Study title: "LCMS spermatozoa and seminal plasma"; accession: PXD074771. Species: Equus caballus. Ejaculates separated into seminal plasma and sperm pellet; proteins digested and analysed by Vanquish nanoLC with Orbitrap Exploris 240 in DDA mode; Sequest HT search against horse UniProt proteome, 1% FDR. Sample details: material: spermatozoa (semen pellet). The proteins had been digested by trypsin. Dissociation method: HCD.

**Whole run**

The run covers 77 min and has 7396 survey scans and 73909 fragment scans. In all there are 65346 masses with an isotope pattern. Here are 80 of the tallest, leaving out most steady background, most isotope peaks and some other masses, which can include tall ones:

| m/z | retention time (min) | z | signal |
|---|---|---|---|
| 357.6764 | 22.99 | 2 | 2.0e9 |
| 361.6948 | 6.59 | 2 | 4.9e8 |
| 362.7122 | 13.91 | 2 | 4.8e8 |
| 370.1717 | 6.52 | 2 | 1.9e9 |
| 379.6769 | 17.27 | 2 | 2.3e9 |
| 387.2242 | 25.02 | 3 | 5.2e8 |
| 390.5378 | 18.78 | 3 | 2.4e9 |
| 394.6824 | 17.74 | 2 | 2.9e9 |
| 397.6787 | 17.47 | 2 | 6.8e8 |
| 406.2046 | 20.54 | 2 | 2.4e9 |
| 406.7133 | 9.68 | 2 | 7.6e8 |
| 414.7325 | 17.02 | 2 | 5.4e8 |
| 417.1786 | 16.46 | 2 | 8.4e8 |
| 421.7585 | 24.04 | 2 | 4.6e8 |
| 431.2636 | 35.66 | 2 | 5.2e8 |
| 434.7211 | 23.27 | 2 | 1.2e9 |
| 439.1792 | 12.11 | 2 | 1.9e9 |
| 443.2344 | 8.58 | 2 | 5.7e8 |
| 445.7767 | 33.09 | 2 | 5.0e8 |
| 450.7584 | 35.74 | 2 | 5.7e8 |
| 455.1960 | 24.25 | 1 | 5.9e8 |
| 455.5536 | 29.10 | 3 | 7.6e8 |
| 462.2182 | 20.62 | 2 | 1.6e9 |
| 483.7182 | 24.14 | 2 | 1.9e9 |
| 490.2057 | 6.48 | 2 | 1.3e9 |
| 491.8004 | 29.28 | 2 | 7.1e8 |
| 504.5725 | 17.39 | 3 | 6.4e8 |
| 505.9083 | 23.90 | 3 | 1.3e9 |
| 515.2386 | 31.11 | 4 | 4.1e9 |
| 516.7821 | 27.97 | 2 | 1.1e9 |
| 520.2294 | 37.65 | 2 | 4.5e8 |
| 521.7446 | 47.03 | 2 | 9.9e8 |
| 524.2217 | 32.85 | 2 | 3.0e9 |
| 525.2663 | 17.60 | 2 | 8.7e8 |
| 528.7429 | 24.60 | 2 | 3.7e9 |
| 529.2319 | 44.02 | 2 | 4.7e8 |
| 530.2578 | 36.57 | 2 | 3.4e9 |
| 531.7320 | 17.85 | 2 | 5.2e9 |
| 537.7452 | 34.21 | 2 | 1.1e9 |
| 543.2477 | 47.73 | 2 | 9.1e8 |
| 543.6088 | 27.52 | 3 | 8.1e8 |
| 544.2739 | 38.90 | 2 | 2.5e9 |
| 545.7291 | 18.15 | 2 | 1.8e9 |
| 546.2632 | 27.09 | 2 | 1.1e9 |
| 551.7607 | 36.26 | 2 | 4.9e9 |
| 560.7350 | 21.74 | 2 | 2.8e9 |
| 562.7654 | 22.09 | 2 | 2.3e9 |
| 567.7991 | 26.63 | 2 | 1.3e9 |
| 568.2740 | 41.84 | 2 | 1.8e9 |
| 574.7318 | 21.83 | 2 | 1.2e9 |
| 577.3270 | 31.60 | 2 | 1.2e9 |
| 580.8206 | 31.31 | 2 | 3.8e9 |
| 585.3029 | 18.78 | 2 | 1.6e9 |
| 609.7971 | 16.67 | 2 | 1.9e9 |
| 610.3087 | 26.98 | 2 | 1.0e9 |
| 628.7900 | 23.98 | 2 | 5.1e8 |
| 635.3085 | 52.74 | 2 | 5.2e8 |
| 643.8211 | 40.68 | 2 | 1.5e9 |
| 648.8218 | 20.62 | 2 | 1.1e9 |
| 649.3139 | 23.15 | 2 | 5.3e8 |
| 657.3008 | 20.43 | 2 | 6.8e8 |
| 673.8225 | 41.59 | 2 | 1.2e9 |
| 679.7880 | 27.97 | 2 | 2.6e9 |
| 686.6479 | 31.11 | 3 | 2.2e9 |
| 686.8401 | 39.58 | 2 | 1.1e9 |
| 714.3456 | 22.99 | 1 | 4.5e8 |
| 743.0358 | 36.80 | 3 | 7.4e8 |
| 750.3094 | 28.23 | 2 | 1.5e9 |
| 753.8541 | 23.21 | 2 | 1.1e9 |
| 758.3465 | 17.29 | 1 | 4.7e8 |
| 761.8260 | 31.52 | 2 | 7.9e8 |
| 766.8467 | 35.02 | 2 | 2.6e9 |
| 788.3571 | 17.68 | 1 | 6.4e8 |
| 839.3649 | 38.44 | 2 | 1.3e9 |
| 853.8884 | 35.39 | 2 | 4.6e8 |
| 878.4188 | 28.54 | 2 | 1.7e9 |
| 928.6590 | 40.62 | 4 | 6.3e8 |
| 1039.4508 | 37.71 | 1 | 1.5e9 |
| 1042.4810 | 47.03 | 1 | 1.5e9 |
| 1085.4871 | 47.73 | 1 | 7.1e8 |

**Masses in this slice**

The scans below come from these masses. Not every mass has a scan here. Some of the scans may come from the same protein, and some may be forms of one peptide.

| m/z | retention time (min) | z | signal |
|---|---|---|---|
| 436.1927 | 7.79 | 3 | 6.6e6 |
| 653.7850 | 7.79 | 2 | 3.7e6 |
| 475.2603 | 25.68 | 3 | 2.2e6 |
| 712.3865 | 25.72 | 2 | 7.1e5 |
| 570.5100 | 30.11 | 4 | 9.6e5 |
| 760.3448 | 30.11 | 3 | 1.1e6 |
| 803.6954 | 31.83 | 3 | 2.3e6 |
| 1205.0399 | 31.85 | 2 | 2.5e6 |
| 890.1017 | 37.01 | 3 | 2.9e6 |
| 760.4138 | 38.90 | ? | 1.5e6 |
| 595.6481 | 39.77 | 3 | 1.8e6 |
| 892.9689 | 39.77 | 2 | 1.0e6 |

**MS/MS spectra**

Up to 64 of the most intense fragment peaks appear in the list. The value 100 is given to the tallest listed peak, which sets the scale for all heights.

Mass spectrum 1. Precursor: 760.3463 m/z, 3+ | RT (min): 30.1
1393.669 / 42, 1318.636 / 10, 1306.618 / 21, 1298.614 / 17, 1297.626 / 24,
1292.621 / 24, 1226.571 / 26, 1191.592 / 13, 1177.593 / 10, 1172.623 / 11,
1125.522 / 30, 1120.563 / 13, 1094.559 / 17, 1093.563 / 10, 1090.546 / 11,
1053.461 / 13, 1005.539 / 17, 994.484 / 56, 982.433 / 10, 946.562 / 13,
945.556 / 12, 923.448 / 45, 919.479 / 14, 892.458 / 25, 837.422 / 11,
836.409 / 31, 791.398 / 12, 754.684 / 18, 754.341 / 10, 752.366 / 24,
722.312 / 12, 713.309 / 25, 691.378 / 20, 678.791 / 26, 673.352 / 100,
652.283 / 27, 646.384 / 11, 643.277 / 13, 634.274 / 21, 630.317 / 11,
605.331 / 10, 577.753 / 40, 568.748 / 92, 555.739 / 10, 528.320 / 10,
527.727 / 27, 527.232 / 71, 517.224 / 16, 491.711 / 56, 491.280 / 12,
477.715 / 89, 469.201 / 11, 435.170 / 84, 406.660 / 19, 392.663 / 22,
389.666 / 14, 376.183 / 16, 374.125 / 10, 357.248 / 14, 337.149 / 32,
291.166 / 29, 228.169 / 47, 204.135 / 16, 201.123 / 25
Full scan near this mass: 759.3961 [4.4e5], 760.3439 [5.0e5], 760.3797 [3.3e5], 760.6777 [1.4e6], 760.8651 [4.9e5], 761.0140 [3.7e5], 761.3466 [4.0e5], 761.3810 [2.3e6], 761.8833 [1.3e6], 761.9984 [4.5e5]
Interpreted peaks:
  376.18 y4
  673.35 y7 +PSL
  836.41 y8 +Y
  923.45 y9 +S
  994.48 y10 +A
  1125.52 y11 +M
  1226.57 y12 +T
  1297.63 y13 +A
  652.28 b5
  406.66 b6++ +C[Carbamidomethyl]
  435.17 b7++ +G
  982.43 b8 +I
  491.71 b8++
  1053.46 b9 +A
  527.23 b9++
  577.75 b10++ +T
  643.28 b11++ +M
  678.79 b12++ +A
  722.31 b13++ +S
  1393.67 y14-NH3
  634.27 b5-H2O
  568.75 b10-H2O++
  713.31 b13-H2O++
  754.34 precursor-H2O+++
  201.12 int(SL)
ID: DRENHC[Carbamidomethyl]GIATMASYPSLGGDK [0.99]
Protein: Cathepsin L (CTSL, F7BZ41)

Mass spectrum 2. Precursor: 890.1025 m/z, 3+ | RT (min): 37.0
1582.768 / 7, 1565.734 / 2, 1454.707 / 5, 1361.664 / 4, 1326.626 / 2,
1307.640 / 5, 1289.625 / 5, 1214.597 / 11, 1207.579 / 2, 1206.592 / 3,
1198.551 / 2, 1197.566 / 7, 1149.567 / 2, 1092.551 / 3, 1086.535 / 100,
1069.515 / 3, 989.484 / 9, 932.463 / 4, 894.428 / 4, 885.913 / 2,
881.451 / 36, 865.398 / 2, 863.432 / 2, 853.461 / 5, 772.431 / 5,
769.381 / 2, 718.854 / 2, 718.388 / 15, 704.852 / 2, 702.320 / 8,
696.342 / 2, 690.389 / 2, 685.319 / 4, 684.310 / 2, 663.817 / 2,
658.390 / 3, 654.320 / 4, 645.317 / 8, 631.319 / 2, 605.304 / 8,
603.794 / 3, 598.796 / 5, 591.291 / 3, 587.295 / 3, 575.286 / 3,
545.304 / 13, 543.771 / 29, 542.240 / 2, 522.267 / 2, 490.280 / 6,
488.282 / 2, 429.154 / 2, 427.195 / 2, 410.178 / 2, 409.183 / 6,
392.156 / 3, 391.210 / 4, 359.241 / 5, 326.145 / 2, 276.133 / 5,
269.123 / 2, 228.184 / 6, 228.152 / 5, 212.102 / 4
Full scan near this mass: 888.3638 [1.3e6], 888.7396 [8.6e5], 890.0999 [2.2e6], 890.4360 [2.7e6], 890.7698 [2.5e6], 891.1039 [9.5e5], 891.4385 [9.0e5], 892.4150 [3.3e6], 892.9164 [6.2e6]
Interpreted peaks:
  359.24 y3 +AIR
  488.28 y4 +E
  545.30 y5 +G
  658.39 y6 +I
  772.43 y7 +N
  932.46 y8 +C[Carbamidomethyl]
  989.48 y9 +G
  1086.54 y10 +P
  543.77 y10++
  1214.60 y11 +Q
  1361.66 y12 +F
  894.43 y17++
  391.21 b4
  490.28 b5 +V
  605.30 b6 +D
  718.39 b7 +I
  881.45 b8 +Y
  1092.55 b10 +PN
  1149.57 b11 +G
  575.29 b11++
  1206.59 b12 +G
  603.79 b12++
  1307.64 b13 +T
  654.32 b13++
  1454.71 b14 +F
  1582.77 b15 +Q
  1069.52 y10-NH3
  1197.57 y11-NH3
  598.80 y11-H2O++
  885.91 y17-NH3++
  587.30 b6-H2O
  1289.63 b13-H2O
  645.32 b13-H2O++
  718.85 b14-H2O++
  1565.73 b15-NH3
  690.39 a7
  853.46 a8
  212.10 int(PN)
  269.12 int(PNG)
  276.13 int(FQ)
  326.15 int(PNGG)
  409.18 int(GHVD)
  427.20 int(PNGGT)
  429.15 int(PGC[Carbamidomethyl]N)
  542.24 int(PGC[Carbamidomethyl]NI)
ID: PVGHVDIYPNGGTFQPGC[Carbamidomethyl]NIGEAIR [0.99]
Protein: Lipoprotein lipase (LPL, F6QUF7)

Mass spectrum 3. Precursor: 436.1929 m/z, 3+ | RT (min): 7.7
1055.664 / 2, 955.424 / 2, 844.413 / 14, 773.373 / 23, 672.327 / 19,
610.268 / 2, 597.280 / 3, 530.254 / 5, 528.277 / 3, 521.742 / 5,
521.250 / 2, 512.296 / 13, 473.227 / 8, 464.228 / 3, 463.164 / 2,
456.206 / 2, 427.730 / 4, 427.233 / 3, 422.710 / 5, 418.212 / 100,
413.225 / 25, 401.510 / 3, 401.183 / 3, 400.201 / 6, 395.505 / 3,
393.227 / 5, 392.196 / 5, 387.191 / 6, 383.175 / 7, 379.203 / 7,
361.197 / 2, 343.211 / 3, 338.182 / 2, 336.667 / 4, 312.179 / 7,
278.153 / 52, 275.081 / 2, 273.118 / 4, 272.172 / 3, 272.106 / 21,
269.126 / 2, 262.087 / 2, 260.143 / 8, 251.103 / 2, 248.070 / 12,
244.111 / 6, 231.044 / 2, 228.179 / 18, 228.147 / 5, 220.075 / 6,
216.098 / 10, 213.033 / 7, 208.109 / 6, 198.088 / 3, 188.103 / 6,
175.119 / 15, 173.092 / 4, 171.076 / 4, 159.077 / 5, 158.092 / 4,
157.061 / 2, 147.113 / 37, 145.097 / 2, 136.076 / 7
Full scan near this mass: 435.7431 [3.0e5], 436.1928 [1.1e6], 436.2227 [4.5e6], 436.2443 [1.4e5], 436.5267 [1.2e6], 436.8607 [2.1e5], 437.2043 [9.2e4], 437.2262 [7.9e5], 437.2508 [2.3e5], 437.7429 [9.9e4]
Interpreted peaks:
  175.12 y1 +R
  312.18 y2 +H
  413.23 y3 +T
  512.30 y4 +V
  672.33 y5 +C[Carbamidomethyl]
  336.67 y5++
  773.37 y6 +T
  387.19 y6++
  844.41 y7 +A
  422.71 y7++
  473.23 y8++ +T
  530.25 y9++ +N
  610.27 y10++ +C[Carbamidomethyl]
  248.07 b2 +SC[Carbamidomethyl]
  463.16 b4 +NT
  158.09 y1-NH3
  464.23 y8-H2O++
  521.25 y9-H2O++
  521.74 y9-NH3++
  220.08 a2
  338.18 int(VTH)
ID: SC[Carbamidomethyl]NTATC[Carbamidomethyl]VTHR [0.99]
Protein: Calcitonin gene-related peptide 2 (CALCB, Q9N0T3)

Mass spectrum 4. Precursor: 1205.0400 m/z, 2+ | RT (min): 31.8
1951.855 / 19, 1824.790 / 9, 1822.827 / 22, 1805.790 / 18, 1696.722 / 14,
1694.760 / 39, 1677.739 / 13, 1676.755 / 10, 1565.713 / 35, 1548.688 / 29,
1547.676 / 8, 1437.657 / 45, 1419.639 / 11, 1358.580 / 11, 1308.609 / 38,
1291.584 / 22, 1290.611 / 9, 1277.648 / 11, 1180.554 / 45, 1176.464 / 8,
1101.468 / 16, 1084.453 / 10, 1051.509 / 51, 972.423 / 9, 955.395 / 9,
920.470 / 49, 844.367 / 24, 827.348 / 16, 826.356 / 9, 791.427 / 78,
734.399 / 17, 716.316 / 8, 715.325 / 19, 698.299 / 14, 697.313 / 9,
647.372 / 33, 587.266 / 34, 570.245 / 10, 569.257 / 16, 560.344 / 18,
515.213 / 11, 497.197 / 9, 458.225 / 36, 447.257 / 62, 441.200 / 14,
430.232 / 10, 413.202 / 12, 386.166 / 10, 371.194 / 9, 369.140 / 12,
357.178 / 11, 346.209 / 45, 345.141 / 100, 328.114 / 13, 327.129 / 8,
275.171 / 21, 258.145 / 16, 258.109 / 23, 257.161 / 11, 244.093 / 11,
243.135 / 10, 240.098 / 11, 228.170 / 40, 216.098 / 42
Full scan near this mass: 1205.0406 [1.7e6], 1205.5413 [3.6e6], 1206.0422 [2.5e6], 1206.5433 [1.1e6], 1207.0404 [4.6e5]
Interpreted peaks:
  275.17 y2 +QK
  346.21 y3 +A
  447.26 y4 +T
  560.34 y5 +L
  647.37 y6 +S
  734.40 y7 +S
  791.43 y8 +G
  920.47 y9 +E
  1051.51 y10 +M
  1180.55 y11 +E
  1308.61 y12 +Q
  1437.66 y13 +E
  1565.71 y14 +Q
  1694.76 y15 +E
  1822.83 y16 +Q
  1951.86 y17 +E
  216.10 b2 +TN
  345.14 b3 +E
  458.23 b4 +L
  587.27 b5 +E
  715.33 b6 +Q
  844.37 b7 +E
  972.42 b8 +Q
  1101.47 b9 +E
  1358.58 b11 +QE
  257.16 y2-H2O
  258.15 y2-NH3
  430.23 y4-NH3
  1290.61 y12-H2O
  1291.58 y12-NH3
  1419.64 y13-H2O
  1548.69 y14-NH3
  1676.76 y15-H2O
  1677.74 y15-NH3
  1805.79 y16-NH3
  327.13 b3-H2O
  328.11 b3-NH3
  441.20 b4-NH3
  569.26 b5-H2O
  570.25 b5-NH3
  697.31 b6-H2O
  698.30 b6-NH3
  826.36 b7-H2O
  827.35 b7-NH3
  955.40 b8-NH3
  1084.45 b9-NH3
  240.10 int(EQ-H2O)
  243.14 int(EL)
  244.09 int(NE)
  258.11 int(EQ)
  357.18 int(NEL)
  371.19 int(LEQ)
  386.17 int(QEQ)
  515.21 int(EQEQ)
ID: TNELEQEQEQEMEGSSLTAQK [0.99]
Protein: Calcitonin gene-related peptide 2 (CALCB, Q9N0T3)

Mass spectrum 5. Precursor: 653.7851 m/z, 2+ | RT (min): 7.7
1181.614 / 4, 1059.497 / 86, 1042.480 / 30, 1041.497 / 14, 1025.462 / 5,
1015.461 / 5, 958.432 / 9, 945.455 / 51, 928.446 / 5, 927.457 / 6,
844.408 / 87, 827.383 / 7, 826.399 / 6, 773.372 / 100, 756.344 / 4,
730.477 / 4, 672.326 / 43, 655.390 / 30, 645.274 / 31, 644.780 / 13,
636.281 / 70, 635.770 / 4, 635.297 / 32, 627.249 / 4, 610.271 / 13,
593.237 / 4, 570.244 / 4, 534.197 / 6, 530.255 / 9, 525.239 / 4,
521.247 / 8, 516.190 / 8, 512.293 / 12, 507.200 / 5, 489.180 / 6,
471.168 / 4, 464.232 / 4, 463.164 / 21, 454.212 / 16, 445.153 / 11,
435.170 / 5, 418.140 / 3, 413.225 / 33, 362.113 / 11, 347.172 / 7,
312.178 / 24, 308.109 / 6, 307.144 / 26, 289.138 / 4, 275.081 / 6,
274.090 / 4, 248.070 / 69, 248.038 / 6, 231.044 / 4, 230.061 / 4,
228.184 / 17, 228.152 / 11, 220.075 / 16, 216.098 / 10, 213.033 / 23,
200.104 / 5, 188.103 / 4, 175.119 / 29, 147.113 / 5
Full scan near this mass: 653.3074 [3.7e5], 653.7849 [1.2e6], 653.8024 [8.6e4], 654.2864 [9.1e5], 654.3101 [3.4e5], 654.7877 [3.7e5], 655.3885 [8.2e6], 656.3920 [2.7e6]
The same neutral mass as scan 3, at another charge and at about the same time. Shared peaks include that scan's y2, y3, y4, y5, y6, y7, y9++ and y10++.
Interpreted peaks:
  175.12 y1 +R
  312.18 y2 +H
  413.23 y3 +T
  512.29 y4 +V
  672.33 y5 +C[Carbamidomethyl]
  773.37 y6 +T
  844.41 y7 +A
  945.46 y8 +T
  1059.50 y9 +N
  530.26 y9++
  610.27 y10++ +C[Carbamidomethyl]
  248.07 b2 +SC[Carbamidomethyl]
  362.11 b3 +N
  463.16 b4 +T
  534.20 b5 +A
  756.34 y6-NH3
  826.40 y7-H2O
  827.38 y7-NH3
  464.23 y8-H2O++
  1041.50 y9-H2O
  1042.48 y9-NH3
  521.25 y9-H2O++
  230.06 b2-H2O
  445.15 b4-H2O
  516.19 b5-H2O
  220.08 a2
  644.78 precursor-H2O++
  645.27 precursor-NH3++
  188.10 int(NT-CO)
  216.10 int(NT)
  275.08 int(C[Carbamidomethyl]N)
ID: SC[Carbamidomethyl]NTATC[Carbamidomethyl]VTHR [0.99]
Protein: Calcitonin gene-related peptide 2 (CALCB, Q9N0T3)

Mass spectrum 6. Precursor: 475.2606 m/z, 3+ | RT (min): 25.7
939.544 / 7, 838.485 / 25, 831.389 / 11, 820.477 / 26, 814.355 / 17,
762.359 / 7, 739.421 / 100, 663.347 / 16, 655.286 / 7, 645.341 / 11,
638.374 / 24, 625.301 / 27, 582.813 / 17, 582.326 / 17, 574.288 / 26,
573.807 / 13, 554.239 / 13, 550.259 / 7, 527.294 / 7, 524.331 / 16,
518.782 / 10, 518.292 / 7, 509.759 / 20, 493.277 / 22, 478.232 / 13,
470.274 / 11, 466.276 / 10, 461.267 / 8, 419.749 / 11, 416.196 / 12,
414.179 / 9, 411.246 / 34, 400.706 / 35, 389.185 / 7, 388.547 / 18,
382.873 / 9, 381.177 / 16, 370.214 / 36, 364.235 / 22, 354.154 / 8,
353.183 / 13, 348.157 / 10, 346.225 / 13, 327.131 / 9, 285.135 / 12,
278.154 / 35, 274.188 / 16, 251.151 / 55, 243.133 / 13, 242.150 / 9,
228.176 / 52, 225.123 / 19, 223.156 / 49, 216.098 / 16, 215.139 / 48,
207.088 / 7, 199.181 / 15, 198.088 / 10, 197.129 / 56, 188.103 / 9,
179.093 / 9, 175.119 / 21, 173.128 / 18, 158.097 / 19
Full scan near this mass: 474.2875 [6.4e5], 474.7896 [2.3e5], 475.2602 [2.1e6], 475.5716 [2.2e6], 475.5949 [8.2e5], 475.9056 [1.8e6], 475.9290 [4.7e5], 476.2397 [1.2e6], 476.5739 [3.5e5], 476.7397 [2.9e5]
Interpreted peaks:
  175.12 y1 +R
  274.19 y2 +V
  411.25 y3 +H
  524.33 y4 +L
  638.37 y5 +N
  739.42 y6 +T
  370.21 y6++
  838.49 y7 +V
  419.75 y7++
  939.54 y8 +T
  470.27 y8++
  527.29 y9++ +N
  243.13 b2 +EL
  820.48 y7-H2O
  461.27 y8-H2O++
  518.29 y9-H2O++
  518.78 y9-NH3++
  582.81 y10-NH3++
  225.12 b2-H2O
  353.18 b3-H2O
  215.14 a2
ID: ELQNTVTNLHVR [0.99]
Protein: Secretory carrier-associated membrane protein (SCAMP2, A0A9L0RBN2)

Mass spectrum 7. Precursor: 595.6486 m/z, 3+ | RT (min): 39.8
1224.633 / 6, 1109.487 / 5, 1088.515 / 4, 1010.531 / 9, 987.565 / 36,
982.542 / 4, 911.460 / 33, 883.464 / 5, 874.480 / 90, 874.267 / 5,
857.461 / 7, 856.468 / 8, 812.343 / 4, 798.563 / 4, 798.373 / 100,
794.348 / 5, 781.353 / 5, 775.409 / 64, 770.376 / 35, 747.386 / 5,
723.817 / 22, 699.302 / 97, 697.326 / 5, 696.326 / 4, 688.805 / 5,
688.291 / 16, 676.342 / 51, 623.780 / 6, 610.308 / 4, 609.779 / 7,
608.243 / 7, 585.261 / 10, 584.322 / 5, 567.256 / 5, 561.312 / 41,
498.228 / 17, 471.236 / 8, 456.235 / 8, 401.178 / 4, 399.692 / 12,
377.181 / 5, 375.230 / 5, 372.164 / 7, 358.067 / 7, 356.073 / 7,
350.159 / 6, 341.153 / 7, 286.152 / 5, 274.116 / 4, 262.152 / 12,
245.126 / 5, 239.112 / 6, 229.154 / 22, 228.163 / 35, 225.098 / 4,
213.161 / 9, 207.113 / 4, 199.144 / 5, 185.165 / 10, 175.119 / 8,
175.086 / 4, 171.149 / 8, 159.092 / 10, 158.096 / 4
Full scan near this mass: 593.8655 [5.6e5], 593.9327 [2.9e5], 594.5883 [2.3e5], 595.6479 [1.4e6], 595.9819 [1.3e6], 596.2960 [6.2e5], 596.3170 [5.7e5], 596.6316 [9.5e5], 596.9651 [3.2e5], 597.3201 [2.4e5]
Interpreted peaks:
  175.12 y1 +R
  262.15 y2 +S
  375.23 y3 +L
  561.31 y4 +W
  676.34 y5 +D
  775.41 y6 +V
  874.48 y7 +V
  987.57 y8 +I
  286.15 b2 +RE
  498.23 b4 +PD
  585.26 b5 +S
  699.30 b6 +N
  350.16 b6++
  798.37 b7 +V
  399.69 b7++
  911.46 b8 +I
  456.24 b8++
  1010.53 b9 +V
  1224.63 b11 +VD
  245.13 y2-NH3
  856.47 y7-H2O
  857.46 y7-NH3
  567.26 b5-H2O
  341.15 b6-H2O++
  781.35 b7-NH3
  770.38 a7
  883.46 a8
  171.15 int(VV-CO)
  185.17 int(VI-CO)
  199.14 int(VV)
  213.16 int(VI)
  159.09 imm. W
ID: REPDSNVIVVDWLSR [0.99]
Protein: Lipoprotein lipase (LPL, F6QUF7)

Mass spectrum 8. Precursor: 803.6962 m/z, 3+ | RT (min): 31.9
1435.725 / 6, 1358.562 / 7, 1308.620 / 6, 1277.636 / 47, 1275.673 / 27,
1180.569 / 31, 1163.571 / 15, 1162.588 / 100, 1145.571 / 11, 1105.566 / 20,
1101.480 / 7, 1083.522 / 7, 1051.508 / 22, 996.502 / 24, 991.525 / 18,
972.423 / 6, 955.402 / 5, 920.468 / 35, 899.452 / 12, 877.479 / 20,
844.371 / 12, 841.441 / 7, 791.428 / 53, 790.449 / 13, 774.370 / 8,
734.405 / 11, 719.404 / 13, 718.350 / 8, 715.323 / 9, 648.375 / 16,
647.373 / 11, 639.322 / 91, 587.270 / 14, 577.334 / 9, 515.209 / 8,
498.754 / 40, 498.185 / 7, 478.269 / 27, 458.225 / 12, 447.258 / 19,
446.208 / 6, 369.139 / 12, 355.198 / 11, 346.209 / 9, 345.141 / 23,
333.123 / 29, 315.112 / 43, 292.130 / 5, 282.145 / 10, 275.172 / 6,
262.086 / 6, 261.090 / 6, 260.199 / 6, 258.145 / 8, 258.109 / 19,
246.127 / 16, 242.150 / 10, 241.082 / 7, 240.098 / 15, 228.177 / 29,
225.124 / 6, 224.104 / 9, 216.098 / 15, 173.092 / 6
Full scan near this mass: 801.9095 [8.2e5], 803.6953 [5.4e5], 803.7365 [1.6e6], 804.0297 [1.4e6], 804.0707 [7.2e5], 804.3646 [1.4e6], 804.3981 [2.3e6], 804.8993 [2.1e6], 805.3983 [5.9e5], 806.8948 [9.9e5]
The same neutral mass as scan 4, in a different charge state and at about the same time. The peaks in common include scan 4's y3, y4, y6, y7, y8, y9, y10 and y12.
Interpreted peaks:
  275.17 y2 +QK
  346.21 y3 +A
  447.26 y4 +T
  647.37 y6 +SL
  734.41 y7 +S
  791.43 y8 +G
  920.47 y9 +E
  1051.51 y10 +M
  1308.62 y12 +QE
  216.10 b2 +TN
  345.14 b3 +E
  458.23 b4 +L
  587.27 b5 +E
  715.32 b6 +Q
  844.37 b7 +E
  972.42 b8 +Q
  1101.48 b9 +E
  1358.56 b11 +QE
  258.15 y2-NH3
  955.40 b8-NH3
  515.21 int(EQEQ)
ID: TNELEQEQEQEMEGSSLTAQK [0.99]
Protein: Calcitonin gene-related peptide 2 (CALCB, Q9N0T3)
Likely interfering peptide: IQGQELTAYQPPSPPAQSGFHR/3 at m/z 803.74, with b2 242.15, b8 841.44, y8 899.45, y9 996.50, y12 1277.64

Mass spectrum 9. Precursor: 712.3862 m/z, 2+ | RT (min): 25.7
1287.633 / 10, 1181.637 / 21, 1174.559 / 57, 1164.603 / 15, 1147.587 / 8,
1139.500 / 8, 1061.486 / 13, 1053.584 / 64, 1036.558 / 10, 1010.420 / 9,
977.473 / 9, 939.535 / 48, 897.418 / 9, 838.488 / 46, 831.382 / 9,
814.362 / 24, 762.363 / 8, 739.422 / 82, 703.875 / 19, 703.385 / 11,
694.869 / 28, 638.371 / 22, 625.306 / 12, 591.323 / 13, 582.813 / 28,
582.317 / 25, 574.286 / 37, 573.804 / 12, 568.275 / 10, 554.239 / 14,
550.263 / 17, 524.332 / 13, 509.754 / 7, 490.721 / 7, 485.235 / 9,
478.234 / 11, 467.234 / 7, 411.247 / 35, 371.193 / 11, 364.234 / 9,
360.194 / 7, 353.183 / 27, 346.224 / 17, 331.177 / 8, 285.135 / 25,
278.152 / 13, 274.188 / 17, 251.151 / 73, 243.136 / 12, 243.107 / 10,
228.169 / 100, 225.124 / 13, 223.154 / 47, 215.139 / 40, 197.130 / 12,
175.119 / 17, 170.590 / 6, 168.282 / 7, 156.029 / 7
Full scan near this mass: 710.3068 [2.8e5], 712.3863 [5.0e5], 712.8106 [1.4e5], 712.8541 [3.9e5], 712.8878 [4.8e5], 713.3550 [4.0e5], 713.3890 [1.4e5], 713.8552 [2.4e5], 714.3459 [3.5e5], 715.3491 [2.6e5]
Same neutral mass as scan 6, in a different charge state and at about the same time. The peaks in common include scan 6's y1, y2, y3, y4, y5, y6, y7 and y8.
Interpreted peaks:
  175.12 y1 +R
  274.19 y2 +V
  411.25 y3 +H
  524.33 y4 +L
  638.37 y5 +N
  739.42 y6 +T
  838.49 y7 +V
  939.54 y8 +T
  1053.58 y9 +N
  1181.64 y10 +Q
  591.32 y10++
  243.14 b2 +EL
  371.19 b3 +Q
  485.24 b4 +N
  1036.56 y9-NH3
  1164.60 y10-NH3
  582.32 y10-H2O++
  582.81 y10-NH3++
  225.12 b2-H2O
  353.18 b3-H2O
  568.28 b5-H2O
  215.14 a2
  703.39 precursor-H2O++
  703.88 precursor-NH3++
  223.15 int(LH-CO)
  243.11 int(QN)
  251.15 int(LH)
ID: ELQNTVTNLHVR [0.99]
Protein: Secretory carrier-associated membrane protein (SCAMP2, A0A9L0RBN2)

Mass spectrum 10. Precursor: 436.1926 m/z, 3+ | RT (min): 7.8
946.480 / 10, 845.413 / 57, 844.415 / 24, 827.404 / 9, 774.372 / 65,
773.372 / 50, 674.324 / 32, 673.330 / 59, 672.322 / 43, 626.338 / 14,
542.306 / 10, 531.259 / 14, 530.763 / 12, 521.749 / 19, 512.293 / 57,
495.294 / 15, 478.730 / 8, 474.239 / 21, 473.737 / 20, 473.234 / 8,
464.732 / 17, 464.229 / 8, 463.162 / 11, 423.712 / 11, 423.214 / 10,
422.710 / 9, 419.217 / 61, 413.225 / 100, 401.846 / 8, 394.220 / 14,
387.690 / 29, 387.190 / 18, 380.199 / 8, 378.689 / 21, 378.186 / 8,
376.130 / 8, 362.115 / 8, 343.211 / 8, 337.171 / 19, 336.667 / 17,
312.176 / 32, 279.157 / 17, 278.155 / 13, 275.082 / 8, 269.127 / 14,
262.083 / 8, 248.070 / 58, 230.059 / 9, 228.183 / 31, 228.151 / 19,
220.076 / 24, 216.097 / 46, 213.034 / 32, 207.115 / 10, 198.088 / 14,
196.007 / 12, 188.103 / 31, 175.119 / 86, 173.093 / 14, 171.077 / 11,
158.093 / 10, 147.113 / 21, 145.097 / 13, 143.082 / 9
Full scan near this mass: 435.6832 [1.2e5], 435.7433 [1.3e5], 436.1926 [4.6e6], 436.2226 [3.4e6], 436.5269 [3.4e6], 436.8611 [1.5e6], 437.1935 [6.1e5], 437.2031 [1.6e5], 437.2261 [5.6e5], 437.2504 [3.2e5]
Same neutral mass as scan 5, in a different charge state and at about the same time. Shared peaks include that scan's b4, y1, y2, y3, y4, y5, y6 and y7.
Interpreted peaks:
  175.12 y1 +R
  312.18 y2 +H
  413.23 y3 +T
  207.12 y3++
  512.29 y4 +V
  672.32 y5 +C[Carbamidomethyl]
  336.67 y5++
  773.37 y6 +T
  387.19 y6++
  844.42 y7 +A
  422.71 y7++
  473.23 y8++ +T
  248.07 b2 +SC[Carbamidomethyl]
  362.12 b3 +N
  463.16 b4 +T
  158.09 y1-NH3
  378.19 y6-H2O++
  464.23 y8-H2O++
  521.75 y9-NH3++
  230.06 b2-H2O
  220.08 a2
  145.10 int(TA-CO)
  173.09 int(TA)
  188.10 int(NT-CO)
  198.09 int(NT-H2O)
  216.10 int(NT)
  262.08 int(TC[Carbamidomethyl])
  275.08 int(C[Carbamidomethyl]N)
  376.13 int(C[Carbamidomethyl]NT)
ID: SC[Carbamidomethyl]NTATC[Carbamidomethyl]VTHR [0.99]
Protein: Calcitonin gene-related peptide 2 (CALCB, Q9N0T3)

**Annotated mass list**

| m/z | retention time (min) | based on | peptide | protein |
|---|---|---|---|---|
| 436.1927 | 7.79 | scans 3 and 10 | SC[Carbamidomethyl]NTATC[Carbamidomethyl]VTHR | CALCB |
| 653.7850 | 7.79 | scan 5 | SC[Carbamidomethyl]NTATC[Carbamidomethyl]VTHR | CALCB |
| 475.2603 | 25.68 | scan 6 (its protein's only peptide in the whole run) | ELQNTVTNLHVR | SCAMP2 (rests on one peptide) |
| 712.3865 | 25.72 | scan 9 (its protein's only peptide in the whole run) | ELQNTVTNLHVR | SCAMP2 (rests on one peptide) |
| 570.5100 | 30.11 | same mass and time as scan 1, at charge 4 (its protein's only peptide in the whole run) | DRENHC[Carbamidomethyl]GIATMASYPSLGGDK | CTSL (rests on one peptide) |
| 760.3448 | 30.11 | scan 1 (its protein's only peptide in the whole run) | DRENHC[Carbamidomethyl]GIATMASYPSLGGDK | CTSL (rests on one peptide) |
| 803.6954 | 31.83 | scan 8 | TNELEQEQEQEMEGSSLTAQK | CALCB |
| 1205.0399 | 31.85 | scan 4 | TNELEQEQEQEMEGSSLTAQK | CALCB |
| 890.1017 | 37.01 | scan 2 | PVGHVDIYPNGGTFQPGC[Carbamidomethyl]NIGEAIR | LPL |
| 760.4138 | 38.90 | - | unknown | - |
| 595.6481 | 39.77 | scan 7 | REPDSNVIVVDWLSR | LPL |
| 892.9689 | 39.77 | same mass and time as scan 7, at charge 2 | REPDSNVIVVDWLSR | LPL |

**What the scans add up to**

- Scans 2 and 7: 2 peptides of Lipoprotein lipase (LPL, F6QUF7). These scans cover residues 98-112 and 222-246 of its 491 residues.
- Scans 3, 4, 5, 8 and 10: 2 peptides of Calcitonin gene-related peptide 2 (CALCB, Q9N0T3). These scans cover residues 62-82 and 84-94 of its 129 residues.